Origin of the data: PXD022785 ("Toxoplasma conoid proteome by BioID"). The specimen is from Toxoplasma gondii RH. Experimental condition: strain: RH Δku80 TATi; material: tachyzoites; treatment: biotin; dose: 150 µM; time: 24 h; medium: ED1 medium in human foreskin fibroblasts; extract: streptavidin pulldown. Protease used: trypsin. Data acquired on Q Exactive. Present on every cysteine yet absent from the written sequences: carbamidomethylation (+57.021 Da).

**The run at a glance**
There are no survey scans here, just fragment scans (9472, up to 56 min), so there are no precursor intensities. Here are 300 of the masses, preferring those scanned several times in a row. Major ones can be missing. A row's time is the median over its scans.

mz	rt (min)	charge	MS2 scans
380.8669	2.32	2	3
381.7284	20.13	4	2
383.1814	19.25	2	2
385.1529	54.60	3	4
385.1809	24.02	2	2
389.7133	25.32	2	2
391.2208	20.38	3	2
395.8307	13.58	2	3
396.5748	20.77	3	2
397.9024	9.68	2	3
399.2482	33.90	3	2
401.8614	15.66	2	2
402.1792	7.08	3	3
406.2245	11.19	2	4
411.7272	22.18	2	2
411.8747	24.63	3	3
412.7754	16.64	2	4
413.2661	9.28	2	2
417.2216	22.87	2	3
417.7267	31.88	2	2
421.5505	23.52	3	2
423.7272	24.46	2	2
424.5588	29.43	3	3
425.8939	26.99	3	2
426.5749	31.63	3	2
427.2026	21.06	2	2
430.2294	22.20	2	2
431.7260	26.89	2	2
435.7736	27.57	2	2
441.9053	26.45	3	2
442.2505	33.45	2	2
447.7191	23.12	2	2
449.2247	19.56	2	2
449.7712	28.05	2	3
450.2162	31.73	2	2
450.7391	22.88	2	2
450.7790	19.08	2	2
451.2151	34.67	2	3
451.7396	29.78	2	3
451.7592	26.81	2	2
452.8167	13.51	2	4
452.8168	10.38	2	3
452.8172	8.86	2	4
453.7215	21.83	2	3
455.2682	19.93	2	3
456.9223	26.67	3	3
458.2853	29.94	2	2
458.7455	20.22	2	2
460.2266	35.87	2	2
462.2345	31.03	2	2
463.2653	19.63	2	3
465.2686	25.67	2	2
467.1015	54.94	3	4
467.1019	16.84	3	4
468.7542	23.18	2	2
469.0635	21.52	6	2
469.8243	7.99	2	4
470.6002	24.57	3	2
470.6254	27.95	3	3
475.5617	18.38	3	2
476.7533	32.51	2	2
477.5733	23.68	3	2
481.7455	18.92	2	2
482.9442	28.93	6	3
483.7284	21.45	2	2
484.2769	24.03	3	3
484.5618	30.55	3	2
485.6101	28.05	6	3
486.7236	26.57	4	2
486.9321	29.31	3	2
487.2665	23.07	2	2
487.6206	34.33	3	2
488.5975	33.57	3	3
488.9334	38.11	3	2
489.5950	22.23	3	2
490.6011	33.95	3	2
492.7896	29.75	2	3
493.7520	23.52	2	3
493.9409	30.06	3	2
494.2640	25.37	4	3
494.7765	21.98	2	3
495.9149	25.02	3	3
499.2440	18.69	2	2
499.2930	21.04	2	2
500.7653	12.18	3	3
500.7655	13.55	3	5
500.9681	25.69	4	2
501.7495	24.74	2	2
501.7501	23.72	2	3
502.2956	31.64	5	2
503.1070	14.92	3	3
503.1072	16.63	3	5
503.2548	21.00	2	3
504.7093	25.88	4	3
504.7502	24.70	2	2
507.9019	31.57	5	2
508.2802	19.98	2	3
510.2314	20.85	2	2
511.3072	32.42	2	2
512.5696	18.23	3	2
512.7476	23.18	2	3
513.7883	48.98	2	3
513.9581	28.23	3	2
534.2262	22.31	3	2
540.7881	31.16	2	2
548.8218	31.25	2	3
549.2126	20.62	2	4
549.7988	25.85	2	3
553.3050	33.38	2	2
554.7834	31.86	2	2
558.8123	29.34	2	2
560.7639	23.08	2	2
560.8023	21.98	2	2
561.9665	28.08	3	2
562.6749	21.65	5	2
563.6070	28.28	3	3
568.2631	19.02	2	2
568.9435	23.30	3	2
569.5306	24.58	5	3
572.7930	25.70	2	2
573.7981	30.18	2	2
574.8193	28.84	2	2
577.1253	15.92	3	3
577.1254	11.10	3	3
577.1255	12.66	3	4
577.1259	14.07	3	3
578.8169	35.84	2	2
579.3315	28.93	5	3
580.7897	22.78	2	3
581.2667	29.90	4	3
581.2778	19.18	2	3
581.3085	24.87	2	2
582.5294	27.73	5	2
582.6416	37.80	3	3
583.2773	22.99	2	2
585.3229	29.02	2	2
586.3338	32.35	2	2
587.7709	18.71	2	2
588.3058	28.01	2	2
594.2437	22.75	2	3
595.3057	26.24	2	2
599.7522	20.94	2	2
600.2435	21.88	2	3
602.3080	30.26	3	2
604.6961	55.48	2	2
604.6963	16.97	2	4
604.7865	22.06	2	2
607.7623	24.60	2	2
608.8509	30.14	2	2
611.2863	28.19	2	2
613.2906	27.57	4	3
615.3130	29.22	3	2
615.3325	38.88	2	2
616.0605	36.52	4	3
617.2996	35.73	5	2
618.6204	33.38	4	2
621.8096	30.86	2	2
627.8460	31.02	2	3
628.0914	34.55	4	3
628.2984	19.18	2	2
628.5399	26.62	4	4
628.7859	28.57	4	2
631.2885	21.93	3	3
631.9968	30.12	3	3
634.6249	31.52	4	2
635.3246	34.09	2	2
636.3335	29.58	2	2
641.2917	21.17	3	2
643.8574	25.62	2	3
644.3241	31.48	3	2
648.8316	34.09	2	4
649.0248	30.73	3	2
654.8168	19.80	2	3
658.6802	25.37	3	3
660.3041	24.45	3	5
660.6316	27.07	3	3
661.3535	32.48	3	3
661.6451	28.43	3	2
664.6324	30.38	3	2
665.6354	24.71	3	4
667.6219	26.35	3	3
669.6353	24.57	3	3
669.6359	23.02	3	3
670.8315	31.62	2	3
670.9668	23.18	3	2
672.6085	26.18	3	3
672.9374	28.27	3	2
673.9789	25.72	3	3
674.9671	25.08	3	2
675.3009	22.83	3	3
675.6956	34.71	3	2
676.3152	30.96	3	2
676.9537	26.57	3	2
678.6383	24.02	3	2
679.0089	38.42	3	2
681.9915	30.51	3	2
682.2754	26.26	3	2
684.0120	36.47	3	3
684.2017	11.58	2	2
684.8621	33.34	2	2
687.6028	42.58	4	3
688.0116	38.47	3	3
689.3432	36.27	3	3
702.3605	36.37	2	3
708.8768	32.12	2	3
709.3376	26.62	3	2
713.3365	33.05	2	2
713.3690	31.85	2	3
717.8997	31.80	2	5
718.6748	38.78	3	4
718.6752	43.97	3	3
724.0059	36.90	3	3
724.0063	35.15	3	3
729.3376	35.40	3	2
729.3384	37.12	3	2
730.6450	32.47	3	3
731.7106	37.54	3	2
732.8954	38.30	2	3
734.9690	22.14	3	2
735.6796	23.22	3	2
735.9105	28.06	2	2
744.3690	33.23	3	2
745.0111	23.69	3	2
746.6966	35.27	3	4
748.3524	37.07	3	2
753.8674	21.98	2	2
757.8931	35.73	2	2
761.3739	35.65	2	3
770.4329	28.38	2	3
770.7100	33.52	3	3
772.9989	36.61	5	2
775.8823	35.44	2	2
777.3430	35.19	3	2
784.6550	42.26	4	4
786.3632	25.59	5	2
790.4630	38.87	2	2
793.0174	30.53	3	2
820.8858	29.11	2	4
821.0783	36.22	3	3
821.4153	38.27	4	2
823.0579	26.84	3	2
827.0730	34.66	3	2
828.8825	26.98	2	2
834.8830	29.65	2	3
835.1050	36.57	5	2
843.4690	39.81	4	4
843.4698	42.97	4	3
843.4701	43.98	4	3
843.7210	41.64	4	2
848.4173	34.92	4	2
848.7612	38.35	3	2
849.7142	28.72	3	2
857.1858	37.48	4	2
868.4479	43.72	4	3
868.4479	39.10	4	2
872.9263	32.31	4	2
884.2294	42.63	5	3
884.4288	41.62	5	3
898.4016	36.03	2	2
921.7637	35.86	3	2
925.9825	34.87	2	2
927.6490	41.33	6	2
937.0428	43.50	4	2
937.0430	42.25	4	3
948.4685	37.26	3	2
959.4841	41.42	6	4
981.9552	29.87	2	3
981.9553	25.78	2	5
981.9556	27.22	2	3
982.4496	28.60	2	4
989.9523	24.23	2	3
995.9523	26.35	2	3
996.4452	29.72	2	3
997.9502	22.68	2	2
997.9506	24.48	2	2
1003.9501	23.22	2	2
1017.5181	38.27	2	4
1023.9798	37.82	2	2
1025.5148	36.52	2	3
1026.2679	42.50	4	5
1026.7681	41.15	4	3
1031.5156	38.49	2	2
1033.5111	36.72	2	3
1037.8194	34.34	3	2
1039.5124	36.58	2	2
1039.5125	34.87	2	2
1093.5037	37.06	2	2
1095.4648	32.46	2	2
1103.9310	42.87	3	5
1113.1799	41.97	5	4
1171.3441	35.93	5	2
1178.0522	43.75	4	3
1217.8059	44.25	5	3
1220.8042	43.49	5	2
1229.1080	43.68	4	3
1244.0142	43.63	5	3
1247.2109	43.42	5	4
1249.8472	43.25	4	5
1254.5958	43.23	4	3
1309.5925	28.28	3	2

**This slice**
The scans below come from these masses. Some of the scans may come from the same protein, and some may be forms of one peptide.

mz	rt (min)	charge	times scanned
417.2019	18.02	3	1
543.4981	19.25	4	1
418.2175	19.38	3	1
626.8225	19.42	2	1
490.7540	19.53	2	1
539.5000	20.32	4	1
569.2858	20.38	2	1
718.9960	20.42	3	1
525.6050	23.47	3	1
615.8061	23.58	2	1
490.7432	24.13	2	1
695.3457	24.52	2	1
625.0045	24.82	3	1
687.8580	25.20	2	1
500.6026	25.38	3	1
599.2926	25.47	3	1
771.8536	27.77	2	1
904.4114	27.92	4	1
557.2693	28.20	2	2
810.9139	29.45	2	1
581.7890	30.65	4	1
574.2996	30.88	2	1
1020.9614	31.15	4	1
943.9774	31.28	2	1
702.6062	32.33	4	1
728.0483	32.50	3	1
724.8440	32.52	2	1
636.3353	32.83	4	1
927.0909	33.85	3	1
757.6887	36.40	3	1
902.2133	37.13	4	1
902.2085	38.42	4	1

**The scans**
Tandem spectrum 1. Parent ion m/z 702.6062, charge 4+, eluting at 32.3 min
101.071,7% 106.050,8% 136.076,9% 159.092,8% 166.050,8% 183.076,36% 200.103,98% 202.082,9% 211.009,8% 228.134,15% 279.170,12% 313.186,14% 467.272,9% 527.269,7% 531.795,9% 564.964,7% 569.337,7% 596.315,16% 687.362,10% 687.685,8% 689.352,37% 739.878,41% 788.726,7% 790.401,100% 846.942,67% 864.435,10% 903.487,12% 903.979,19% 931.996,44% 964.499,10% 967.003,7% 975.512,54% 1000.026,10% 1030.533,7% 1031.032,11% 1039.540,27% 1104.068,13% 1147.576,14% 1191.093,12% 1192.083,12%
Matched peaks: 569.337 y5 | 467.272 y8 2+ | 531.795 y9 2+ | 596.315 y10 2+ | 689.352 y11 2+ | 739.878 y12 2+ | 790.401 y13 2+ | 527.269 y13 3+ | 846.942 y14 2+ | 564.964 y14 3+ | 903.487 y15 2+ | 931.996 y16 2+ | 975.512 y17 2+ | 1039.540 y18 2+ | 1104.068 y19 2+ | 1147.576 y20 2+ | 1191.093 y21 2+ | 200.103 b2 | 313.186 b3 | 228.134 y4-NH3 2+ | 967.003 y17-NH3 2+ | 1030.533 y18-H2O 2+ | 1031.032 y18-NH3 2+ | 183.076 b2-NH3 | 202.082 int. NS | 101.071 imm Q | 159.092 imm W
Leading candidate: AQLNSSEQSGLLTTWEEAHRPLSPR, 99%
Source protein: non-specific serine/threonine protein kinase (TGRH88_013870, A0A7J6KAC9)

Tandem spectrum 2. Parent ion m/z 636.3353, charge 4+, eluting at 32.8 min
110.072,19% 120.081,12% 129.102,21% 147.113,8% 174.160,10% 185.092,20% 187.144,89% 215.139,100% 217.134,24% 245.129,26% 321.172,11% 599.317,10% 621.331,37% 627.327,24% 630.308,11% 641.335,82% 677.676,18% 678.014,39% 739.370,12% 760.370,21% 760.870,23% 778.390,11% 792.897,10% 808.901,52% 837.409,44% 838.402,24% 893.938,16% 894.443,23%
Matched peaks: 641.335 y7 | 321.172 y7 2+ | 778.390 y8 | 630.308 y13 2+ | 760.370 y15 2+ | 808.901 y16 2+ | 837.409 y17 2+ | 677.676 y20 3+ | 215.139 b2 | 187.144 a2 | 185.092 int. PS | 217.134 int. PF-CO | 245.129 int. PF | 599.317 int. PSPFLG | 110.072 imm H | 120.081 imm F | 678.014 y20 3+ iso1 | 760.870 y15 2+ iso1
Leading candidate: TLIPSPFLGPPYSSVAHHPPGGTGR, 90%
Source protein: non-specific serine/threonine protein kinase (TGRH88_013870, A0A7J6KAC9)

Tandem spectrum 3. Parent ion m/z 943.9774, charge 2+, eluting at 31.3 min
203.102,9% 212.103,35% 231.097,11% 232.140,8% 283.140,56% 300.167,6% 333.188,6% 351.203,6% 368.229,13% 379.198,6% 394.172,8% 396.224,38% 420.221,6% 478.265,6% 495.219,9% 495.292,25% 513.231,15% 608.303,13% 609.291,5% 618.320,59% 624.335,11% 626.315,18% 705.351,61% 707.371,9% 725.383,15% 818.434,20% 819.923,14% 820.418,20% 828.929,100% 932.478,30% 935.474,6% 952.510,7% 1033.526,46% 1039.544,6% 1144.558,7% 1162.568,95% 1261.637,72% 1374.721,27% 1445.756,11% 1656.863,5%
Matched peaks: 232.140 y2 | 333.188 y3 | 420.221 y4 | 618.320 y6 | 705.351 y7 | 818.434 y8 | 932.478 y9 | 1033.526 y10 | 1162.568 y11 | 1261.637 y12 | 1374.721 y13 | 1445.756 y14 | 1656.863 y16 | 828.929 y16 2+ | 231.097 b2 | 513.231 b5 | 626.315 b6 | 725.383 b7 | 1144.558 y11-H2O | 819.923 y16-H2O 2+ | 820.418 y16-NH3 2+ | 495.219 b5-H2O | 608.303 b6-H2O | 609.291 b6-NH3 | 707.371 b7-H2O | 203.102 a2 | 212.103 int. PN | 283.140 int. PNA | 396.224 int. PNAL | 495.292 int. PNALV | 624.335 int. PNALVE
Leading candidate: TEPNALVETNLSPTSTGR, 99%
Source protein: non-specific serine/threonine protein kinase (TGRH88_013870, A0A7J6KAC9)

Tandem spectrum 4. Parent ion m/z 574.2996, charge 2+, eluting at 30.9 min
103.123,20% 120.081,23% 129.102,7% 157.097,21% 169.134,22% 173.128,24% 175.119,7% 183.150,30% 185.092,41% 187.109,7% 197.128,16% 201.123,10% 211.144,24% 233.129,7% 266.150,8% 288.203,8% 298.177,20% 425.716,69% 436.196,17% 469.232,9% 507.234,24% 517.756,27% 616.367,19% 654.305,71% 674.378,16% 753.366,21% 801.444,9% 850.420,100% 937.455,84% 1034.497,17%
Matched peaks: 175.119 y1 | 436.196 y3 | 507.234 y4 | 654.305 y5 | 753.366 y6 | 850.420 y7 | 425.716 y7 2+ | 937.455 y8 | 469.232 y8 2+ | 1034.497 y9 | 517.756 y9 2+ | 211.144 b2 | 298.177 b3 | 183.150 a2 | 157.097 int. PS-CO | 169.134 int. PV-CO | 185.092 int. PS | 197.128 int. PV | 120.081 imm F
Leading candidate: LPSPVFACTR, 99%
Source protein: non-specific serine/threonine protein kinase (TGRH88_013870, A0A7J6KAC9)

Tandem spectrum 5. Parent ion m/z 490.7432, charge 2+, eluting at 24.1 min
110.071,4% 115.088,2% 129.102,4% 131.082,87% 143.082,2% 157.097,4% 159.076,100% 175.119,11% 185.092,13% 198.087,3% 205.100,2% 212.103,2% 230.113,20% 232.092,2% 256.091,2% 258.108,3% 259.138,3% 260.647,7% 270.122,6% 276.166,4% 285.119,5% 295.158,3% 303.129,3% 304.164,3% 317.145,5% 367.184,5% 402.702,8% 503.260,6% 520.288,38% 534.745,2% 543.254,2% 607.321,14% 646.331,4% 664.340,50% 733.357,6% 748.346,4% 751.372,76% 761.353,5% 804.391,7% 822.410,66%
Matched peaks: 175.119 y1 | 276.166 y2 | 520.288 y4 | 607.321 y5 | 304.164 y5 2+ | 664.340 y6 | 751.372 y7 | 822.410 y8 | 159.076 b2 | 230.113 b3 | 317.145 b4 | 259.138 y2-NH3 | 503.260 y4-NH3 | 295.158 y5-H2O 2+ | 646.331 y6-H2O | 733.357 y7-H2O | 367.184 y7-H2O 2+ | 402.702 y8-H2O 2+ | 212.103 b3-H2O | 131.082 a2 | 115.088 int. AA-CO | 143.082 int. AA | 157.097 int. SP-CO | 185.092 int. SP | 232.092 int. SGS | 303.129 int. ASGS
Leading candidate: SAASGSPFTR, 99%
Source protein: non-specific serine/threonine protein kinase (TGRH88_013870, A0A7J6KAC9)

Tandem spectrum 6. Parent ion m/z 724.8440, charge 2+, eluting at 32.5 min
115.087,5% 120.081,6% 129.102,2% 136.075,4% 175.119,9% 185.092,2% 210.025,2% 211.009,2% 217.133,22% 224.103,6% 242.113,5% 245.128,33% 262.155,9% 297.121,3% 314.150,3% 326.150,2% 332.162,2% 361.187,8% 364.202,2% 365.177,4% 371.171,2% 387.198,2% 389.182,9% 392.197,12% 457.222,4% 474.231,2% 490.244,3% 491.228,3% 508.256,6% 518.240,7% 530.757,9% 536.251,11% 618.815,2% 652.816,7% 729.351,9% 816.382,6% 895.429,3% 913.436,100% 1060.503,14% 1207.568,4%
Matched peaks: 175.119 y1 | 387.198 y3 | 474.231 y4 | 729.351 y7 | 365.177 y7 2+ | 816.382 y8 | 913.436 y9 | 457.222 y9 2+ | 1060.503 y10 | 530.757 y10 2+ | 1207.568 y11 | 652.816 y12 2+ | 242.113 b3 | 389.182 b4 | 536.251 b5 | 895.429 y9-H2O | 224.103 b3-H2O | 371.171 b4-H2O | 518.240 b5-H2O | 361.187 a4 | 508.256 a5 | 185.092 int. SP | 217.133 int. PF-CO | 245.128 int. PF | 314.150 int. SPF-H2O | 332.162 int. SPF | 392.197 int. PFF | 120.081 imm F
Leading candidate: GSPFFPSPSASPDR, 99%
Source protein: non-specific serine/threonine protein kinase (TGRH88_013870, A0A7J6KAC9)

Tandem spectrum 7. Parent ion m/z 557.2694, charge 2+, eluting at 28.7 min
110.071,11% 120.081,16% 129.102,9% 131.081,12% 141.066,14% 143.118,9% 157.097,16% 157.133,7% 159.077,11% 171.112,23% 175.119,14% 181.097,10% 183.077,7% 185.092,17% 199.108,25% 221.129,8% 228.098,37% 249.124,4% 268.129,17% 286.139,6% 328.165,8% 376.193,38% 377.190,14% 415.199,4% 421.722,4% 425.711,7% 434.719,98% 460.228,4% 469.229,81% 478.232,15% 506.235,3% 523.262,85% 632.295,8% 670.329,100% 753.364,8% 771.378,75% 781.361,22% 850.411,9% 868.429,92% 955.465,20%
Matched peaks: 175.119 y1 | 376.193 y3 | 523.262 y4 | 670.329 y5 | 771.378 y6 | 868.429 y7 | 434.719 y7 2+ | 955.465 y8 | 478.232 y8 2+ | 159.077 b2 | 506.235 y4-NH3 | 753.364 y6-H2O | 377.190 y6-H2O 2+ | 425.711 y7-H2O 2+ | 469.229 y8-H2O 2+ | 141.066 b2-H2O | 228.098 b3-H2O | 131.081 a2 | 157.097 int. SP-CO | 171.112 int. PT-CO | 181.097 int. PT-H2O | 185.092 int. SP | 199.108 int. PT | 221.129 int. TF-CO | 249.124 int. TF | 268.129 int. SPT-H2O | 286.139 int. SPT | 120.081 imm F
Leading candidate: ASSPTFFSNR, 99%
Source protein: non-specific serine/threonine protein kinase (TGRH88_013870, A0A7J6KAC9)

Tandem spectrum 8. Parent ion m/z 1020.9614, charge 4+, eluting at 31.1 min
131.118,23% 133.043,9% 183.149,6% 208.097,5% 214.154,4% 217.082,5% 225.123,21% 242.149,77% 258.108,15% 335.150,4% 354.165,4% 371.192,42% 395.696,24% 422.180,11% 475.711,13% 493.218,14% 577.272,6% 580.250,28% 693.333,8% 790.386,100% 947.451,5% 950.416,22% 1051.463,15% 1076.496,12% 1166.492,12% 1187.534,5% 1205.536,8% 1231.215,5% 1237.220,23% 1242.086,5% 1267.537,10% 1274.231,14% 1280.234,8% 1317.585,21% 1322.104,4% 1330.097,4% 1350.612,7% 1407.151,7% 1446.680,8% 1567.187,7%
Matched peaks: 335.150 y2 | 422.180 y3 | 493.218 y4 | 580.250 y5 | 693.333 y6 | 790.386 y7 | 395.696 y7 2+ | 950.416 y8 | 475.711 y8 2+ | 1051.463 y9 | 1166.492 y10 | 1267.537 y11 | 1317.585 y24 2+ | 1567.187 y29 2+ | 1237.220 y35 3+ | 1280.234 y36 3+ | 242.149 b2 | 371.192 b3 | 947.451 b9 | 1446.680 b14 | 1242.086 b24 2+ | 1322.104 b25 2+ | 1350.612 b26 2+ | 1407.151 b27 2+ | 225.123 b2-NH3 | 354.165 b3-NH3 | 214.154 a2 | 217.082 int. TD | 258.108 int. QE | 577.272 int. PSPSAH | 133.043 imm C(cam)
Leading candidate: IQEPSPSAHPSLSDPGICGHQSTVCGLTDTCPLSASCR picked at isotope +1, 90%
Source protein: non-specific serine/threonine protein kinase (TGRH88_013870, A0A7J6KAC9)

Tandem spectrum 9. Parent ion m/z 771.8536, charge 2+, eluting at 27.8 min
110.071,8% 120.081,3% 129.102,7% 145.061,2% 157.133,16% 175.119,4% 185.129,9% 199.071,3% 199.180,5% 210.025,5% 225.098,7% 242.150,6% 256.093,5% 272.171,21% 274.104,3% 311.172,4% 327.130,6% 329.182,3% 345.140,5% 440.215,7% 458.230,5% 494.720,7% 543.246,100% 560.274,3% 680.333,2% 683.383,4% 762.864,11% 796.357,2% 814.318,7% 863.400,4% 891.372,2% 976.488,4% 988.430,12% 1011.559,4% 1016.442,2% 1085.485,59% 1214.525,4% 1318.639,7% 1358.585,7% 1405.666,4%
Matched peaks: 175.119 y1 | 272.171 y2 | 891.372 y7 | 988.430 y8 | 494.720 y8 2+ | 543.246 y9 2+ | 1214.525 y10 | 1358.585 y12 | 185.129 b2 | 242.150 b3 | 329.182 b4 | 458.230 b5 | 1085.485 b10 | 311.172 b4-H2O | 440.215 b5-H2O | 157.133 a2 | 145.061 int. GS | 256.093 int. GSE-H2O | 274.104 int. GSE
Leading candidate: AIGSEPPCCLGEPR, 99%
Source protein: non-specific serine/threonine protein kinase (TGRH88_013870, A0A7J6KAC9)

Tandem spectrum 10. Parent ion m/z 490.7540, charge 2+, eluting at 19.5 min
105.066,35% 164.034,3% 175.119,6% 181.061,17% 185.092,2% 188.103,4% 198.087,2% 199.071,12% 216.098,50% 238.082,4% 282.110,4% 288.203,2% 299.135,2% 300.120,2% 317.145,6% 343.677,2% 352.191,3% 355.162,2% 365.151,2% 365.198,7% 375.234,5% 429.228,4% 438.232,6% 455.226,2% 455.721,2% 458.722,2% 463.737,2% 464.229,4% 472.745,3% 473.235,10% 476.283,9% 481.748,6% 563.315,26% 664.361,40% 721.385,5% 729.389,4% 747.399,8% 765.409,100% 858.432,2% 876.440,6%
Matched peaks: 175.119 y1 | 288.203 y2 | 375.234 y3 | 476.283 y4 | 563.315 y5 | 664.361 y6 | 765.409 y7 | 216.098 b2 | 317.145 b3 | 747.399 y7-H2O | 876.440 y8-NH3 | 438.232 y8-H2O 2+ | 198.087 b2-H2O | 199.071 b2-NH3 | 299.135 b3-H2O | 300.120 b3-NH3 | 188.103 a2 | 481.748 precursor-H2O 2+
Leading candidate: SQTTSTSLR, 99%
Source protein: non-specific serine/threonine protein kinase (TGRH88_013870, A0A7J6KAC9)

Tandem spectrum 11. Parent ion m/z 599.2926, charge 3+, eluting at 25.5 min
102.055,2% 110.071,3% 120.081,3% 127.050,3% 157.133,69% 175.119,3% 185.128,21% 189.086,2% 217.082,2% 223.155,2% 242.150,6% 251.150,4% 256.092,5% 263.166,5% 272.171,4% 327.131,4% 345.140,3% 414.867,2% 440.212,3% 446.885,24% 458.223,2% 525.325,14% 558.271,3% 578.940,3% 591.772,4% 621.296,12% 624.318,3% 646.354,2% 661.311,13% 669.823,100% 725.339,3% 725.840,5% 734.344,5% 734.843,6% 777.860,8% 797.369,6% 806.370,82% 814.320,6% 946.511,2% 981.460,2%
Relative to scan 9, the neutral mass is about 253.16 Da heavier. The peaks in common include that scan's b2, b3, b5, y1 and y2. Shifted by that mass, divided by the ion's charge: scan 9's y8 2+ to 621.296 (y10 2+ here), y9 2+ to 669.823 (y11 2+ here).
Matched peaks: 175.119 y1 | 272.171 y2 | 525.325 y4 | 263.166 y4 2+ | 621.296 y10 2+ | 669.823 y11 2+ | 734.344 y12 2+ | 777.860 y13 2+ | 806.370 y14 2+ | 185.128 b2 | 242.150 b3 | 458.223 b5 | 661.311 y11-NH3 2+ | 725.339 y12-H2O 2+ | 797.369 y14-H2O 2+ | 440.212 b5-H2O | 157.133 a2 | 189.086 int. SE-CO | 217.082 int. SE | 102.055 imm E | 725.840 y12-H2O 2+ iso1 | 734.843 y12 2+ iso1
Leading candidate: AIGSEPPCCLGEPRPR, 99%
Source protein: non-specific serine/threonine protein kinase (TGRH88_013870, A0A7J6KAC9)

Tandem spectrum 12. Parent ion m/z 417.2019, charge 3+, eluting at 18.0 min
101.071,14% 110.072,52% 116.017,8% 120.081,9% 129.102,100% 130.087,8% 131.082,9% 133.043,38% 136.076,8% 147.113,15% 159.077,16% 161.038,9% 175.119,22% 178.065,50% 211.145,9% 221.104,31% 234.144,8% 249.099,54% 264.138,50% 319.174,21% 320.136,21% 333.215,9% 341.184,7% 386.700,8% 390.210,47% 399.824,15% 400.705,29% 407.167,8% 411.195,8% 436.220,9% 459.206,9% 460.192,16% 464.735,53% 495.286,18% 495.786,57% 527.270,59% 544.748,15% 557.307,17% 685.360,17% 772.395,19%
Matched peaks: 147.113 y1 | 234.144 y2 | 333.215 y3 | 557.307 y5 | 685.360 y7 | 772.395 y8 | 386.700 y8 2+ | 249.099 b2 | 320.136 b3 | 407.167 b4 | 129.102 y1-H2O | 130.087 y1-NH3 | 460.192 b5-H2O | 221.104 a2 | 411.195 precursor-H2O 3+ | 101.071 imm Q | 110.072 imm H
Leading candidate: [Gln->pyro-Glu]-QHASASGASHVSK, 99%
Source protein: non-specific serine/threonine protein kinase (TGRH88_013870, A0A7J6KAC9)

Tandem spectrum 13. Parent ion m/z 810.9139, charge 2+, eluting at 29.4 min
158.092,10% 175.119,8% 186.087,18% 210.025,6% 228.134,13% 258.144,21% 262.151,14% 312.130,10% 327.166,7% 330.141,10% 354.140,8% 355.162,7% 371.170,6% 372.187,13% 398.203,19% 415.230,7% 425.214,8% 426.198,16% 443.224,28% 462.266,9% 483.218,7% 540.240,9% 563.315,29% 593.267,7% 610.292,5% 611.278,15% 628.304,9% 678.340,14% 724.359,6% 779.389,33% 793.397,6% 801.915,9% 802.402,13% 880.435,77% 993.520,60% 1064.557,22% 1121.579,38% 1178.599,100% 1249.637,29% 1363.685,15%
Matched peaks: 175.119 y1 | 262.151 y2 | 462.266 y4 | 563.315 y5 | 678.340 y6 | 779.389 y7 | 880.435 y8 | 993.520 y9 | 1064.557 y10 | 1121.579 y11 | 1178.599 y12 | 1249.637 y13 | 1363.685 y14 | 258.144 b3 | 372.187 b4 | 443.224 b5 | 628.304 b8 | 158.092 y1-NH3 | 355.162 b4-NH3 | 425.214 b5-H2O | 426.198 b5-NH3 | 483.218 b6-NH3 | 540.240 b7-NH3 | 610.292 b8-H2O | 611.278 b8-NH3 | 724.359 b9-NH3 | 415.230 a5 | 802.402 precursor-NH3 2+ | 186.087 int. NA | 228.134 int. LN
Leading candidate: SGLNAGGALTTDTSISR, 50%; or SGINAGGALTTDTSISR, 50%
These differ only by I and L, which have the same mass.
Source protein: non-specific serine/threonine protein kinase (TGRH88_013870, A0A7J6KAC9)

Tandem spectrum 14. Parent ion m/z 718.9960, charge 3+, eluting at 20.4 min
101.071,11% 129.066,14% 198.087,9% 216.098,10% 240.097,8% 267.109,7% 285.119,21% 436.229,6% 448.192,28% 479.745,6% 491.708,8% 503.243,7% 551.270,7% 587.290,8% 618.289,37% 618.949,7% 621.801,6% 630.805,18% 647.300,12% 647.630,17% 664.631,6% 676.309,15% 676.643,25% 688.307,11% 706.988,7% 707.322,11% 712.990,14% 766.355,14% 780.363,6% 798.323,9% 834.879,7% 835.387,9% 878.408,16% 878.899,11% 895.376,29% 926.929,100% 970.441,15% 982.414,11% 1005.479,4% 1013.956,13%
Matched peaks: 551.270 y5 | 798.323 y7 | 895.376 y8 | 448.192 y8 2+ | 982.414 y9 | 491.708 y9 2+ | 688.307 y14 2+ | 766.355 y15 2+ | 834.879 y16 2+ | 878.408 y17 2+ | 926.929 y18 2+ | 970.441 y19 2+ | 647.300 y19 3+ | 1013.956 y20 2+ | 676.309 y20 3+ | 129.066 b2 | 216.098 b3 | 780.363 b8 | 1005.479 b11 | 503.243 b11 2+ | 587.290 b13 2+ | 630.805 b14 2+ | 198.087 b3-H2O | 285.119 b4-H2O | 621.801 b14-H2O 2+ | 101.071 a2 | 712.990 precursor-H2O 3+ | 647.630 y19 3+ iso1 | 676.643 y20 3+ iso1 | 835.387 y16 2+ iso1
Leading candidate: GASSPSHRPAGPASPSCTMSGR, 99%
Source protein: non-specific serine/threonine protein kinase (TGRH88_013870, A0A7J6KAC9)

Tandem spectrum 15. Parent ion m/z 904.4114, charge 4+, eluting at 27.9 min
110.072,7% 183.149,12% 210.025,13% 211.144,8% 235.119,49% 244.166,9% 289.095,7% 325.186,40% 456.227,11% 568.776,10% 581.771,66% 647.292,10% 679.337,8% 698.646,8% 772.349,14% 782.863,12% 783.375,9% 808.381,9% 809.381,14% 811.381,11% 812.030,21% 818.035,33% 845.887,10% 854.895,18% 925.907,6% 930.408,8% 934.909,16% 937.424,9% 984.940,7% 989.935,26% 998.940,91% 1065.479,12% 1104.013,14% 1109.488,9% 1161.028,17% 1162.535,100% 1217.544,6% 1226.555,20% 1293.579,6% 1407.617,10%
Matched peaks: 244.166 y2 | 679.337 y6 | 808.381 y7 | 937.424 y8 | 1065.479 y10 | 1162.535 y11 | 581.771 y11 2+ | 1293.579 y12 | 647.292 y12 2+ | 1407.617 y13 | 809.381 y15 2+ | 235.119 b2 | 568.776 b12 2+ | 782.863 b16 2+ | 811.381 b17 2+ | 854.895 b18 2+ | 934.909 b19 2+ | 998.940 b20 2+ | 698.646 b21 3+ | 1104.013 b22 2+ | 1161.028 b23 2+ | 1226.555 b24 2+ | 818.035 b24 3+ | 845.887 b18-H2O 2+ | 925.907 b19-H2O 2+ | 989.935 b20-H2O 2+ | 1217.544 b24-H2O 2+ | 183.149 int. PL-CO | 211.144 int. PL | 289.095 int. CQ | 325.186 int. PLN | 456.227 int. PLNM | 110.072 imm H
Leading candidate: HPGVEGSSGATRPTTEGSCQPLNMPGAEESFSNPK picked at isotope +1, 90%
Source protein: non-specific serine/threonine protein kinase (TGRH88_013870, A0A7J6KAC9)

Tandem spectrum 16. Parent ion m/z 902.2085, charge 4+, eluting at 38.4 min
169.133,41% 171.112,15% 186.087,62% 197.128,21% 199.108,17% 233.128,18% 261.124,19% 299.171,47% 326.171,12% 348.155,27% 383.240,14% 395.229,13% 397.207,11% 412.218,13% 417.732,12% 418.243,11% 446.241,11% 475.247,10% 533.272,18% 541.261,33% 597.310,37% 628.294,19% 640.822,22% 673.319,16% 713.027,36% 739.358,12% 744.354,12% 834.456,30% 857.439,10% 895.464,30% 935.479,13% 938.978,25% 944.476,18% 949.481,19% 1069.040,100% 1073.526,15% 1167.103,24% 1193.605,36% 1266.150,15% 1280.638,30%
Matched peaks: 383.240 y3 | 834.456 y8 | 417.732 y8 2+ | 949.481 y9 | 475.247 y9 2+ | 1193.605 y11 | 597.310 y11 2+ | 1280.638 y12 | 640.822 y12 2+ | 895.464 y17 2+ | 938.978 y18 2+ | 1069.040 y20 2+ | 713.027 y20 3+ | 1167.103 y22 2+ | 1266.150 y24 2+ | 186.087 b2 | 299.171 b3 | 446.241 b4 | 533.272 b5 | 944.476 b10 | 1073.526 b11 | 418.243 a4 | 169.133 int. PV-CO | 171.112 int. AV | 197.128 int. PV | 199.108 int. PT | 233.128 int. PY-CO | 261.124 int. PY | 326.171 int. VEP | 348.155 int. PYS | 395.229 int. PTPV | 397.207 int. AVEP | 412.218 int. PGSAV | 541.261 int. PGSAVE | 673.319 int. PYSPID
Leading candidate: ANLFSPGSAVEPTPVPYSPIDAISPFN[Deamidated]GSHAVHVK picked at isotope +2, 90%
Source protein: non-specific serine/threonine protein kinase (TGRH88_013870, A0A7J6KAC9)

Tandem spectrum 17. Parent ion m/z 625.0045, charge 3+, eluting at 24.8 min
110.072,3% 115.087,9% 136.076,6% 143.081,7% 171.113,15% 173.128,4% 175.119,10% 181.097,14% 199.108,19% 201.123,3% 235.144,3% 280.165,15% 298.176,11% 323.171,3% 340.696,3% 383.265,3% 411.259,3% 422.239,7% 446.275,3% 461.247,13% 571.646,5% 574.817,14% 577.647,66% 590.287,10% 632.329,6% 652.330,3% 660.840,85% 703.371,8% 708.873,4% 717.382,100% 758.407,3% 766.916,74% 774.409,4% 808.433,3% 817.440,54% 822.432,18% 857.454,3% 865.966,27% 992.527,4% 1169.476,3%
Matched peaks: 175.119 y1 | 340.696 y6 2+ | 992.527 y9 | 574.817 y10 2+ | 632.329 y11 2+ | 660.840 y12 2+ | 717.382 y13 2+ | 766.916 y14 2+ | 817.440 y15 2+ | 865.966 y16 2+ | 577.647 y16 3+ | 143.081 b2 | 652.330 y12-NH3 2+ | 708.873 y13-NH3 2+ | 758.407 y14-NH3 2+ | 808.433 y15-H2O 2+ | 857.454 y16-NH3 2+ | 323.171 b4-H2O | 422.239 b5-H2O | 115.087 a2 | 171.113 int. LG | 173.128 int. TV-CO | 181.097 int. PT-H2O | 199.108 int. PT | 201.123 int. TV | 280.165 int. PTV-H2O | 298.176 int. PTV | 411.259 int. PTVL | 110.072 imm H
Leading candidate: AAPTVLGDRPQSPSALHR, 99%
Source protein: non-specific serine/threonine protein kinase (TGRH88_013870, A0A7J6KAC9)

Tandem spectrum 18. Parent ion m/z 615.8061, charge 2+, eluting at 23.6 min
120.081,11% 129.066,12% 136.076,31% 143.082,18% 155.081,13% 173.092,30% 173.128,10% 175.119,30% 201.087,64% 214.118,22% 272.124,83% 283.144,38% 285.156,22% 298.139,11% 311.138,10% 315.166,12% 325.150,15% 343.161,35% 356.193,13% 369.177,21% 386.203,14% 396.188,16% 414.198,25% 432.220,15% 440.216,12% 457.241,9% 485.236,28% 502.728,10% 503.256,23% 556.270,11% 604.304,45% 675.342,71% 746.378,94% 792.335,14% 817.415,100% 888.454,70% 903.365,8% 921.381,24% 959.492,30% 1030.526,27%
Matched peaks: 175.119 y1 | 432.220 y4 | 503.256 y5 | 604.304 y6 | 675.342 y7 | 746.378 y8 | 817.415 y9 | 888.454 y10 | 959.492 y11 | 1030.526 y12 | 201.087 b2 | 272.124 b3 | 343.161 b4 | 414.198 b5 | 485.236 b6 | 556.270 b7 | 325.150 b4-H2O | 396.188 b5-H2O | 173.092 a2 | 315.166 a4 | 386.203 a5 | 457.241 a6 | 143.082 int. AA | 214.118 int. AAA | 285.156 int. AAAA
Leading candidate: AEAAAAAATAAADR, 99%
Source protein: non-specific serine/threonine protein kinase (TGRH88_013870, A0A7J6KAC9)

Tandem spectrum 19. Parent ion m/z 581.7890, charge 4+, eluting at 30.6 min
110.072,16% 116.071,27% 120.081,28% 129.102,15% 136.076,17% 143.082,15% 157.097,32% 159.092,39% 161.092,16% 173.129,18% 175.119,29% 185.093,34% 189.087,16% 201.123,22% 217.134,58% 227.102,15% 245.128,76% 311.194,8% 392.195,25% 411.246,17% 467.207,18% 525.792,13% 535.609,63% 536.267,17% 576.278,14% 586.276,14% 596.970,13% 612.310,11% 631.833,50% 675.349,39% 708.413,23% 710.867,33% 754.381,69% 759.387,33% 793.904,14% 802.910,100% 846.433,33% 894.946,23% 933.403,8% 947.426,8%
Relative to scan 6, the neutral mass is about 875.45 Da heavier. Recurring here: that scan's y1. Moved by the same mass, divided by the ion's charge: scan 6's y7 2+ to 802.910 (y15 2+ here), y9 2+ to 894.946 (y17 2+ here).
Matched peaks: 175.119 y1 | 411.246 y3 | 311.194 y5 2+ | 708.413 y6 | 525.792 y9 2+ | 631.833 y11 2+ | 675.349 y12 2+ | 710.867 y13 2+ | 754.381 y14 2+ | 802.910 y15 2+ | 535.609 y15 3+ | 846.433 y16 2+ | 894.946 y17 2+ | 596.970 y17 3+ | 793.904 y15-H2O 2+ | 157.097 int. SP-CO | 185.093 int. SP | 217.134 int. PF-CO | 245.128 int. PF | 392.195 int. PFF | 576.278 int. PFFPS | 110.072 imm H | 120.081 imm F
Leading candidate: GSPFFPSPSASPDRADSPLVHR, 99%
Source protein: non-specific serine/threonine protein kinase (TGRH88_013870, A0A7J6KAC9)

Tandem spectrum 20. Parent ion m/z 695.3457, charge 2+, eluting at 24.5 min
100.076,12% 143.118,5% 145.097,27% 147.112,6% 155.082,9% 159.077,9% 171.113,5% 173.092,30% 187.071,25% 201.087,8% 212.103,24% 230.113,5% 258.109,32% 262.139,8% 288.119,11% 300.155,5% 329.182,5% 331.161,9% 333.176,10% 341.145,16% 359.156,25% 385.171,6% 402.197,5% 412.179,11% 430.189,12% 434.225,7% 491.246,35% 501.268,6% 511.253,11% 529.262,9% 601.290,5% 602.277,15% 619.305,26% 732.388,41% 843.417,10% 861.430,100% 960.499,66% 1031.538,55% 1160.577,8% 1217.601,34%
Matched peaks: 147.112 y1 | 262.139 y2 | 333.176 y3 | 434.225 y4 | 491.246 y5 | 619.305 y6 | 732.388 y7 | 861.430 y8 | 960.499 y9 | 1031.538 y10 | 1160.577 y11 | 1217.601 y12 | 173.092 b2 | 230.113 b3 | 359.156 b4 | 430.189 b5 | 529.262 b6 | 601.290 y6-H2O | 602.277 y6-NH3 | 843.417 y8-H2O | 155.082 b2-H2O | 212.103 b3-H2O | 341.145 b4-H2O | 412.179 b5-H2O | 511.253 b6-H2O | 145.097 a2 | 331.161 a4 | 402.197 a5 | 501.268 a6 | 143.118 int. AV-CO | 159.077 int. TG | 171.113 int. AV | 187.071 int. GE | 201.087 int. EA | 258.109 int. GEA | 288.119 int. TGE | 300.155 int. EAV
Leading candidate: ATGEAVEIQGTADK, 99%
Source protein: non-specific serine/threonine protein kinase (TGRH88_013870, A0A7J6KAC9)

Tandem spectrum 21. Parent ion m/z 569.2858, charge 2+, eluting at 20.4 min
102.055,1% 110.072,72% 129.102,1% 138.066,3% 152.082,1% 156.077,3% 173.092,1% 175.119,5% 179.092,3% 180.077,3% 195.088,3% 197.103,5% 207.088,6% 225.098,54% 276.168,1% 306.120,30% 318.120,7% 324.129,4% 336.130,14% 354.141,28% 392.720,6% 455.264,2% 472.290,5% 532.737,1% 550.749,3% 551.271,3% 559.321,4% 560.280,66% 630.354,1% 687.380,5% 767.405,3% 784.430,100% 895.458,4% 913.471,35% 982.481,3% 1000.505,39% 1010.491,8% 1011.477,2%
Matched peaks: 175.119 y1 | 472.290 y4 | 559.321 y5 | 630.354 y6 | 687.380 y7 | 784.430 y8 | 392.720 y8 2+ | 913.471 y9 | 1000.505 y10 | 225.098 b2 | 354.141 b3 | 455.264 y4-NH3 | 767.405 y8-NH3 | 895.458 y9-H2O | 982.481 y10-H2O | 207.088 b2-H2O | 336.130 b3-H2O | 197.103 a2 | 560.280 precursor-H2O 2+ | 102.055 imm E | 110.072 imm H
Leading candidate: HSEPGASPLSR, 99%
Source protein: non-specific serine/threonine protein kinase (TGRH88_013870, A0A7J6KAC9)

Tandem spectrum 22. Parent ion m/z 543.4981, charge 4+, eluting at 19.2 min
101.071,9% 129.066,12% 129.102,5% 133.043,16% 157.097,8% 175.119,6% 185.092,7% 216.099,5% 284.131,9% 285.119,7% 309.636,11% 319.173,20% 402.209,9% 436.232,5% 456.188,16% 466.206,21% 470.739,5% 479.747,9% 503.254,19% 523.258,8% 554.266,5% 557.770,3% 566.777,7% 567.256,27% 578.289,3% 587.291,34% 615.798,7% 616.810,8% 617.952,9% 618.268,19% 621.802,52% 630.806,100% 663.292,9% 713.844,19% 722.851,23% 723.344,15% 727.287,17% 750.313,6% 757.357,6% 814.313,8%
Compared with scan 14, the neutral mass is about 16.00 Da heavier. Recurring here: scan 14's b2, b3, b11 2+, b13 2+ and b14 2+. Shifted by that mass, divided by the ion's charge: scan 14's y5 to 567.256, y7 to 814.313, y8 2+ to 456.188.
Matched peaks: 175.119 y1 | 319.173 y3 | 466.206 y4 | 567.256 y5 | 284.131 y5 2+ | 727.287 y6 | 814.313 y7 | 456.188 y8 2+ | 129.066 b2 | 216.099 b3 | 503.254 b11 2+ | 587.291 b13 2+ | 630.806 b14 2+ | 722.851 b16 2+ | 618.268 b19 3+ | 402.209 y4-CH4SO | 663.292 y6-CH4SO | 285.119 b4-H2O | 578.289 b13-H2O 2+ | 621.802 b14-H2O 2+ | 713.844 b16-H2O 2+ | 101.071 a2 | 157.097 int. SP-CO | 185.092 int. SP | 133.043 imm C(cam)
Leading candidate: GASSPSHRPAGPASPSCTM[Oxidation]SGR, 99%
Source protein: non-specific serine/threonine protein kinase (TGRH88_013870, A0A7J6KAC9)

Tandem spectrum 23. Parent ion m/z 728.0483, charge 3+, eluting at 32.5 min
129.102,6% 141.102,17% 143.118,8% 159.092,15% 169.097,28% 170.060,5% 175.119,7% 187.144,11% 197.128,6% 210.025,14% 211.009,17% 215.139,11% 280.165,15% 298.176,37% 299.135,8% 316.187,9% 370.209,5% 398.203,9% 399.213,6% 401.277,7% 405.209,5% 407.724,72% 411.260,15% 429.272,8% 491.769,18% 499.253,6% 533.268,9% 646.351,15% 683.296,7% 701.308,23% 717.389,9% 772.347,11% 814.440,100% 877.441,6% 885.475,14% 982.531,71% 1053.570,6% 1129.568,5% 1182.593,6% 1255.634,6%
Matched peaks: 175.119 y1 | 405.209 y3 | 533.268 y4 | 646.351 y5 | 717.389 y6 | 814.440 y7 | 407.724 y7 2+ | 885.475 y8 | 982.531 y9 | 491.769 y9 2+ | 1053.570 y10 | 1255.634 y12 | 877.441 y17 2+ | 215.139 b2 | 316.187 b3 | 429.272 b4 | 1129.568 b11 | 399.213 y7-NH3 2+ | 197.128 b2-H2O | 298.176 b3-H2O | 411.260 b4-H2O | 1182.593 b12-H2O | 187.144 a2 | 401.277 a4 | 141.102 int. AP-CO | 169.097 int. AP | 299.135 int. PSN | 398.203 int. PSNV | 499.253 int. PSNVT
Leading candidate: LTTIPSNVTSDAPAPALQTER, 99%
Source protein: non-specific serine/threonine protein kinase (TGRH88_013870, A0A7J6KAC9)

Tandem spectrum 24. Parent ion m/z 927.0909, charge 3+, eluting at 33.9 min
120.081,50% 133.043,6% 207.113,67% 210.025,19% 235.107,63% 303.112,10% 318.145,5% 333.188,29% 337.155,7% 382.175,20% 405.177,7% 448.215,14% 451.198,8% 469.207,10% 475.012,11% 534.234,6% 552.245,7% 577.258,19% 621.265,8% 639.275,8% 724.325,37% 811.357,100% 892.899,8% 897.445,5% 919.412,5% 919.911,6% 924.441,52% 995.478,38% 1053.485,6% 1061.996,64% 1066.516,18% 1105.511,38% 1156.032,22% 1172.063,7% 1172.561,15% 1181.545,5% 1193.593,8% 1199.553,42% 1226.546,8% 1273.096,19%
Matched peaks: 333.188 y3 | 448.215 y4 | 577.258 y5 | 724.325 y6 | 811.357 y7 | 924.441 y8 | 995.478 y9 | 1066.516 y10 | 1226.546 y11 | 1061.996 y20 2+ | 1105.511 y21 2+ | 1156.032 y22 2+ | 1199.553 y23 2+ | 235.107 b2 | 382.175 b3 | 469.207 b4 | 1193.593 b11 | 892.899 b17 2+ | 1053.485 y20-NH3 2+ | 451.198 b4-H2O | 552.245 b5-H2O | 639.275 b6-H2O | 919.412 b18-H2O 2+ | 919.911 b18-NH3 2+ | 207.113 a2 | 303.112 int. CAA | 120.081 imm F | 133.043 imm C(cam)
Leading candidate: SFFSTSPSRPVSSGECAALSFEDTGR, 99%
Source protein: non-specific serine/threonine protein kinase (TGRH88_013870, A0A7J6KAC9)

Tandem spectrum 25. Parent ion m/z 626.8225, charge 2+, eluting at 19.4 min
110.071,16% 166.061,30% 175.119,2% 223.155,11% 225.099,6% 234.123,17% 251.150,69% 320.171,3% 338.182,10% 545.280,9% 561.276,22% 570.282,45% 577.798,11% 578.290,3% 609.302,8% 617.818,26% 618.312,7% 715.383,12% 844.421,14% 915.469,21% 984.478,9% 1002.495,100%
Matched peaks: 175.119 y1 | 545.280 y5 | 715.383 y7 | 844.421 y8 | 915.469 y9 | 1002.495 y10 | 570.282 y11 2+ | 251.150 b2 | 338.182 b3 | 609.302 b6 | 984.478 y10-H2O | 561.276 y11-H2O 2+ | 320.171 b3-H2O | 223.155 a2 | 617.818 precursor-H2O 2+ | 618.312 precursor-NH3 2+ | 225.099 int. HS | 110.071 imm H
Leading candidate: IHSAEAVNAANR, 99%
Source protein: non-specific serine/threonine protein kinase (TGRH88_013870, A0A7J6KAC9)

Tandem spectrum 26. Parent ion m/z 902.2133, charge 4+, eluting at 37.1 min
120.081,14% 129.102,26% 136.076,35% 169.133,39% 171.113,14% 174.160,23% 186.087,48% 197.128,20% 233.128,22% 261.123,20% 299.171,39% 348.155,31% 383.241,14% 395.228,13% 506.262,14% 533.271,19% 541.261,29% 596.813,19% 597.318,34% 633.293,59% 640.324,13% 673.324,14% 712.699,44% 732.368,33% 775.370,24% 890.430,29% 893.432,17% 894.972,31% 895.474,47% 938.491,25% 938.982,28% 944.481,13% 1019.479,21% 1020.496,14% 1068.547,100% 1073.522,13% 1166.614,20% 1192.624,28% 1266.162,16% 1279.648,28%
Matched peaks: 383.241 y3 | 1192.624 y11 | 596.813 y11 2+ | 1279.648 y12 | 640.324 y12 2+ | 894.972 y17 2+ | 938.491 y18 2+ | 1068.547 y20 2+ | 712.699 y20 3+ | 1166.614 y22 2+ | 186.087 b2 | 299.171 b3 | 533.271 b5 | 944.481 b10 | 1073.522 b11 | 129.102 y1-H2O | 169.133 int. PV-CO | 171.113 int. AV | 197.128 int. PV | 233.128 int. PY-CO | 261.123 int. PY | 348.155 int. PYS | 395.228 int. PTPV | 541.261 int. PGSAVE | 120.081 imm F | 136.076 imm Y | 597.318 y11 2+ iso1 | 895.474 y17 2+ iso1
Leading candidate: ANLFSPGSAVEPTPVPYSPIDAISPFNGSHAVHVK picked at isotope +3, 90%
Source protein: non-specific serine/threonine protein kinase (TGRH88_013870, A0A7J6KAC9)

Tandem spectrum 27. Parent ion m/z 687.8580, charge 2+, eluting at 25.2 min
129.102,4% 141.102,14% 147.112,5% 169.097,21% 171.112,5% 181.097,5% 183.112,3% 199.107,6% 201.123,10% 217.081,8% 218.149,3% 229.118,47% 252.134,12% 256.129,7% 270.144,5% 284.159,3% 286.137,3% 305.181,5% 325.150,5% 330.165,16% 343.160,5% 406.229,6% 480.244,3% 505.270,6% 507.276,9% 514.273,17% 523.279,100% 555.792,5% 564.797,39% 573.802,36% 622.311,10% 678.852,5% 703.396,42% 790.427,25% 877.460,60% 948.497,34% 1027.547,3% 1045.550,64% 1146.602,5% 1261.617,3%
Matched peaks: 147.112 y1 | 218.149 y2 | 305.181 y3 | 406.229 y4 | 507.276 y5 | 703.396 y7 | 790.427 y8 | 877.460 y9 | 948.497 y10 | 1045.550 y11 | 523.279 y11 2+ | 1146.602 y12 | 573.802 y12 2+ | 1261.617 y13 | 229.118 b2 | 330.165 b3 | 129.102 y1-H2O | 1027.547 y11-H2O | 514.273 y11-H2O 2+ | 564.797 y12-H2O 2+ | 622.311 y13-H2O 2+ | 480.244 b5-H2O | 201.123 a2 | 678.852 precursor-H2O 2+ | 141.102 int. PA-CO | 169.097 int. PA | 171.112 int. TP-CO | 181.097 int. TP-H2O | 199.107 int. TP | 217.081 int. DT | 252.134 int. TPA-H2O | 256.129 int. PAS | 270.144 int. TPA | 284.159 int. SPV | 343.160 int. PASS
Leading candidate: LDTPASSPVTTSAK, 99%
Source protein: non-specific serine/threonine protein kinase (TGRH88_013870, A0A7J6KAC9)

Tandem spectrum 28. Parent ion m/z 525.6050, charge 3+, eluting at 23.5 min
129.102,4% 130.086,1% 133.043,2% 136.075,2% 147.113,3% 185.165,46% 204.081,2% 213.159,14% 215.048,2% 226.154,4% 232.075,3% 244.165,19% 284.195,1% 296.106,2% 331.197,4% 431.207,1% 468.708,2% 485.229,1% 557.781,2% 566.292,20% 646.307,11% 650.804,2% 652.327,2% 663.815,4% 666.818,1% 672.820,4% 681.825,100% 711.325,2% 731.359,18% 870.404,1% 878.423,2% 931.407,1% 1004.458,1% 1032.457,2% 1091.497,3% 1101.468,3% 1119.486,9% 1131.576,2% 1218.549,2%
Matched peaks: 147.113 y1 | 244.165 y2 | 331.197 y3 | 652.327 y6 | 878.423 y8 | 1131.576 y10 | 566.292 y10 2+ | 646.307 y11 2+ | 431.207 y11 3+ | 681.825 y12 2+ | 731.359 y13 2+ | 213.159 b2 | 284.195 b3 | 129.102 y1-H2O | 130.086 y1-NH3 | 226.154 y2-H2O | 557.781 y10-NH3 2+ | 672.820 y12-H2O 2+ | 185.165 a2 | 204.081 int. AC-CO | 232.075 int. AC | 485.229 int. ACPR | 133.043 imm C(cam) | 136.075 imm Y
Leading candidate: LVACPRPEYGTSPK, 99%
Source protein: non-specific serine/threonine protein kinase (TGRH88_013870, A0A7J6KAC9)

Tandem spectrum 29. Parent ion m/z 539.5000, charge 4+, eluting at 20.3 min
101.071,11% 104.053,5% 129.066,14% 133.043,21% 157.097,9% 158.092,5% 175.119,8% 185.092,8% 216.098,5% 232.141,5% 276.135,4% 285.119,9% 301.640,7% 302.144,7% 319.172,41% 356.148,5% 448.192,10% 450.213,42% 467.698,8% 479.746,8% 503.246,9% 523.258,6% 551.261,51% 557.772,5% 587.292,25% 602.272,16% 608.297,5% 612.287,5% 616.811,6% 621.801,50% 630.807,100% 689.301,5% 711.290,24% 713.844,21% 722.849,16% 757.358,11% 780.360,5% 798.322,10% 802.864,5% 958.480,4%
The same neutral mass as scan 14, at another charge and at about the same time. Recurring here: scan 14's b2, b3, b11 2+, b13 2+, b14 2+, y5, y7 and y8 2+.
Matched peaks: 175.119 y1 | 232.141 y2 | 319.172 y3 | 450.213 y4 | 551.261 y5 | 276.135 y5 2+ | 711.290 y6 | 356.148 y6 2+ | 798.322 y7 | 448.192 y8 2+ | 129.066 b2 | 216.098 b3 | 503.246 b11 2+ | 587.292 b13 2+ | 630.807 b14 2+ | 722.849 b16 2+ | 802.864 b17 2+ | 158.092 y1-NH3 | 302.144 y3-NH3 | 757.358 y15-H2O 2+ | 285.119 b4-H2O | 621.801 b14-H2O 2+ | 713.844 b16-H2O 2+ | 101.071 a2 | 157.097 int. SP-CO | 185.092 int. SP | 104.053 imm M | 133.043 imm C(cam)
Leading candidate: GASSPSHRPAGPASPSCTMSGR, 99%
Source protein: non-specific serine/threonine protein kinase (TGRH88_013870, A0A7J6KAC9)

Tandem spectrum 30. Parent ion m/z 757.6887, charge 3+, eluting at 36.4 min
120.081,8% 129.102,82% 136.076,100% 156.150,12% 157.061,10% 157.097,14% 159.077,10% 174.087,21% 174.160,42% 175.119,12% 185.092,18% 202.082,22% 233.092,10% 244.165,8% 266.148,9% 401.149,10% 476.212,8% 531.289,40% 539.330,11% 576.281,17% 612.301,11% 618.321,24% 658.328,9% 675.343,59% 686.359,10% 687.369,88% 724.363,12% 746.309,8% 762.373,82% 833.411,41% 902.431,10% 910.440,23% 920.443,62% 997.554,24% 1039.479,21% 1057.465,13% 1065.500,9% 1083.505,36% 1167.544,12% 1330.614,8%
Matched peaks: 175.119 y1 | 531.289 y5 | 266.148 y5 2+ | 618.321 y6 | 675.343 y7 | 762.373 y8 | 833.411 y9 | 920.443 y10 | 1083.505 y11 | 202.082 b2 | 746.309 b8 | 902.431 y10-H2O | 1065.500 y11-H2O | 1057.465 b11-H2O | 174.087 a2 | 159.077 int. GT | 136.076 imm Y
Leading candidate: NSPSMGTALESLYSASGSPTGTR, 90%
Source protein: non-specific serine/threonine protein kinase (TGRH88_013870, A0A7J6KAC9)
Probable co-eluting peptide: SPYQEWSDYLAR (2+), giving 185.092 b2 | 476.212 b4 | 724.363 y6 | 910.440 y7 | 1039.479 y8 | 1167.544 y9 | 1330.614 y10

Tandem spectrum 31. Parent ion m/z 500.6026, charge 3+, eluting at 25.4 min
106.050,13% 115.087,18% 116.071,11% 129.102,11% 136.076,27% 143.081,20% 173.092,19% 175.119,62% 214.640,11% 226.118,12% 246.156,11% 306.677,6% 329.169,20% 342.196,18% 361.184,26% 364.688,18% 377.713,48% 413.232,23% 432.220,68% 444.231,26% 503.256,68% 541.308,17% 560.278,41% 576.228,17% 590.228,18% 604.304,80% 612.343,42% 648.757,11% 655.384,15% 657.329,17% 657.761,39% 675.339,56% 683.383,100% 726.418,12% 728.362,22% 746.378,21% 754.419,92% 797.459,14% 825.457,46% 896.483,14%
Against scan 18, the neutral mass is about 269.19 Da heavier. Recurring here: scan 18's y1, y4, y5, y6, y7 and y8. Shifted by that mass: scan 18's b3 to 541.308 (b5 here), b4 to 612.343 (b6 here), b5 to 683.383 (b7 here), b6 to 754.419 (b8 here), b7 to 825.457 (b9 here).
Matched peaks: 175.119 y1 | 361.184 y3 | 432.220 y4 | 503.256 y5 | 604.304 y6 | 675.339 y7 | 746.378 y8 | 541.308 b5 | 612.343 b6 | 306.677 b6 2+ | 683.383 b7 | 342.196 b7 2+ | 754.419 b8 | 377.713 b8 2+ | 825.457 b9 | 413.232 b9 2+ | 657.329 y7-H2O | 329.169 y7-H2O 2+ | 728.362 y8-H2O | 364.688 y8-H2O 2+ | 655.384 a7 | 797.459 a9 | 115.087 int. AA-CO | 143.081 int. AA | 173.092 int. AT
Leading candidate: IRAEAAAAAATAAADR, 99%
Source protein: non-specific serine/threonine protein kinase (TGRH88_013870, A0A7J6KAC9)

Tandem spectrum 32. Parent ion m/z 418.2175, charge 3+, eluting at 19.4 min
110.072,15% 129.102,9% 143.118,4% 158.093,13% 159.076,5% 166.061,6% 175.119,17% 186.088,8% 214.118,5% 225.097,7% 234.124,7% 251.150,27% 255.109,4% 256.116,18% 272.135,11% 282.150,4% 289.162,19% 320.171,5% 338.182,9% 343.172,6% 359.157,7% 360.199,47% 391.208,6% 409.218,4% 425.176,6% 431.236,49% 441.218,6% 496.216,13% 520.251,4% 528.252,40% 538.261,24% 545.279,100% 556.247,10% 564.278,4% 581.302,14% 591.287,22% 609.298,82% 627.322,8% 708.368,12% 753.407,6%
The same neutral mass as scan 25, in a different charge state and at about the same time. Shared peaks include that scan's b2, b3, b6, y1 and y5.
Matched peaks: 175.119 y1 | 289.162 y2 | 360.199 y3 | 431.236 y4 | 545.279 y5 | 251.150 b2 | 338.182 b3 | 409.218 b4 | 538.261 b5 | 609.298 b6 | 708.368 b7 | 158.093 y1-NH3 | 272.135 y2-NH3 | 343.172 y3-NH3 | 528.252 y5-NH3 | 627.322 y6-NH3 | 320.171 b3-H2O | 391.208 b4-H2O | 520.251 b5-H2O | 591.287 b6-H2O | 581.302 a6 | 159.076 int. SA | 186.088 int. NA | 214.118 int. VN | 225.097 int. HS | 359.157 int. SAEA | 425.176 int. HSAE | 110.072 imm H
Leading candidate: IHSAEAVNAANR, 99%
Source protein: non-specific serine/threonine protein kinase (TGRH88_013870, A0A7J6KAC9)

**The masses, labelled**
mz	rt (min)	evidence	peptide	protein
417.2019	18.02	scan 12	[Gln->pyro-Glu]-QHASASGASHVSK	non-specific serine/threonine protein kinase (A0A7J6KAC9)
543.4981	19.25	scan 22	GASSPSHRPAGPASPSCTM[Oxidation]SGR	non-specific serine/threonine protein kinase (A0A7J6KAC9)
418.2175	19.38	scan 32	IHSAEAVNAANR	non-specific serine/threonine protein kinase (A0A7J6KAC9)
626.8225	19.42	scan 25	IHSAEAVNAANR	non-specific serine/threonine protein kinase (A0A7J6KAC9)
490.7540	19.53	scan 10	SQTTSTSLR	non-specific serine/threonine protein kinase (A0A7J6KAC9)
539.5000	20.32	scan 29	GASSPSHRPAGPASPSCTMSGR	non-specific serine/threonine protein kinase (A0A7J6KAC9)
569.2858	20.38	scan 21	HSEPGASPLSR	non-specific serine/threonine protein kinase (A0A7J6KAC9)
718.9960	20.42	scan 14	GASSPSHRPAGPASPSCTMSGR	non-specific serine/threonine protein kinase (A0A7J6KAC9)
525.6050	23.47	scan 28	LVACPRPEYGTSPK	non-specific serine/threonine protein kinase (A0A7J6KAC9)
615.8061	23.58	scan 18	AEAAAAAATAAADR	non-specific serine/threonine protein kinase (A0A7J6KAC9)
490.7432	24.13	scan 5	SAASGSPFTR	non-specific serine/threonine protein kinase (A0A7J6KAC9)
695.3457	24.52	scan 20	ATGEAVEIQGTADK	non-specific serine/threonine protein kinase (A0A7J6KAC9)
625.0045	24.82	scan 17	AAPTVLGDRPQSPSALHR	non-specific serine/threonine protein kinase (A0A7J6KAC9)
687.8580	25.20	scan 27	LDTPASSPVTTSAK	non-specific serine/threonine protein kinase (A0A7J6KAC9)
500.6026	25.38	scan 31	IRAEAAAAAATAAADR	non-specific serine/threonine protein kinase (A0A7J6KAC9)
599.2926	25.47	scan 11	AIGSEPPCCLGEPRPR	non-specific serine/threonine protein kinase (A0A7J6KAC9)
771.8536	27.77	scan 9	AIGSEPPCCLGEPR	non-specific serine/threonine protein kinase (A0A7J6KAC9)
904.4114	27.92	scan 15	HPGVEGSSGATRPTTEGSCQPLNMPGAEESFSNPK picked at isotope +1	non-specific serine/threonine protein kinase (A0A7J6KAC9)
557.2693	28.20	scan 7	ASSPTFFSNR	non-specific serine/threonine protein kinase (A0A7J6KAC9)
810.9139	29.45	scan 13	SGLNAGGALTTDTSISR (I or L uncertain)	non-specific serine/threonine protein kinase (A0A7J6KAC9)
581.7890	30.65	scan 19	GSPFFPSPSASPDRADSPLVHR	non-specific serine/threonine protein kinase (A0A7J6KAC9)
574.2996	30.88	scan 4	LPSPVFACTR	non-specific serine/threonine protein kinase (A0A7J6KAC9)
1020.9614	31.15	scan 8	IQEPSPSAHPSLSDPGICGHQSTVCGLTDTCPLSASCR picked at isotope +1	non-specific serine/threonine protein kinase (A0A7J6KAC9)
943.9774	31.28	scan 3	TEPNALVETNLSPTSTGR	non-specific serine/threonine protein kinase (A0A7J6KAC9)
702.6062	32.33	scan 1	AQLNSSEQSGLLTTWEEAHRPLSPR	non-specific serine/threonine protein kinase (A0A7J6KAC9)
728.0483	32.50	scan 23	LTTIPSNVTSDAPAPALQTER	non-specific serine/threonine protein kinase (A0A7J6KAC9)
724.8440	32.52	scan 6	GSPFFPSPSASPDR	non-specific serine/threonine protein kinase (A0A7J6KAC9)
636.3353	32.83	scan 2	TLIPSPFLGPPYSSVAHHPPGGTGR	non-specific serine/threonine protein kinase (A0A7J6KAC9)
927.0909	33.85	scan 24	SFFSTSPSRPVSSGECAALSFEDTGR	non-specific serine/threonine protein kinase (A0A7J6KAC9)
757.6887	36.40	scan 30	NSPSMGTALESLYSASGSPTGTR	non-specific serine/threonine protein kinase (A0A7J6KAC9)
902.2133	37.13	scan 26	ANLFSPGSAVEPTPVPYSPIDAISPFNGSHAVHVK picked at isotope +3	non-specific serine/threonine protein kinase (A0A7J6KAC9)
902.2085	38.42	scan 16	ANLFSPGSAVEPTPVPYSPIDAISPFN[Deamidated]GSHAVHVK picked at isotope +2	non-specific serine/threonine protein kinase (A0A7J6KAC9)

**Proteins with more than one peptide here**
- Scans 1, 2, 3, 4, 5, 6, 7, 8, 9, 10, 11, 12, 13, 14, 15, 16, 17, 18, 19, 20, 21, 22, 23, 24, 25, 26, 27, 28, 29, 30, 31 and 32: 28 peptides of non-specific serine/threonine protein kinase (TGRH88_013870, A0A7J6KAC9). These scans cover residues 696-708, 720-744, 796-830, 933-942, 1010-1030, 1033-1057, 1183-1255, 1371-1408, 1413-1421, 1470-1483, 1498-1519, 1531-1540, 1557-1566, 1600-1634, 1638-1678, 1726-1747, 1757-1774, 1803-1814, 1852-1876 and 2023-2038 of its 2887 residues.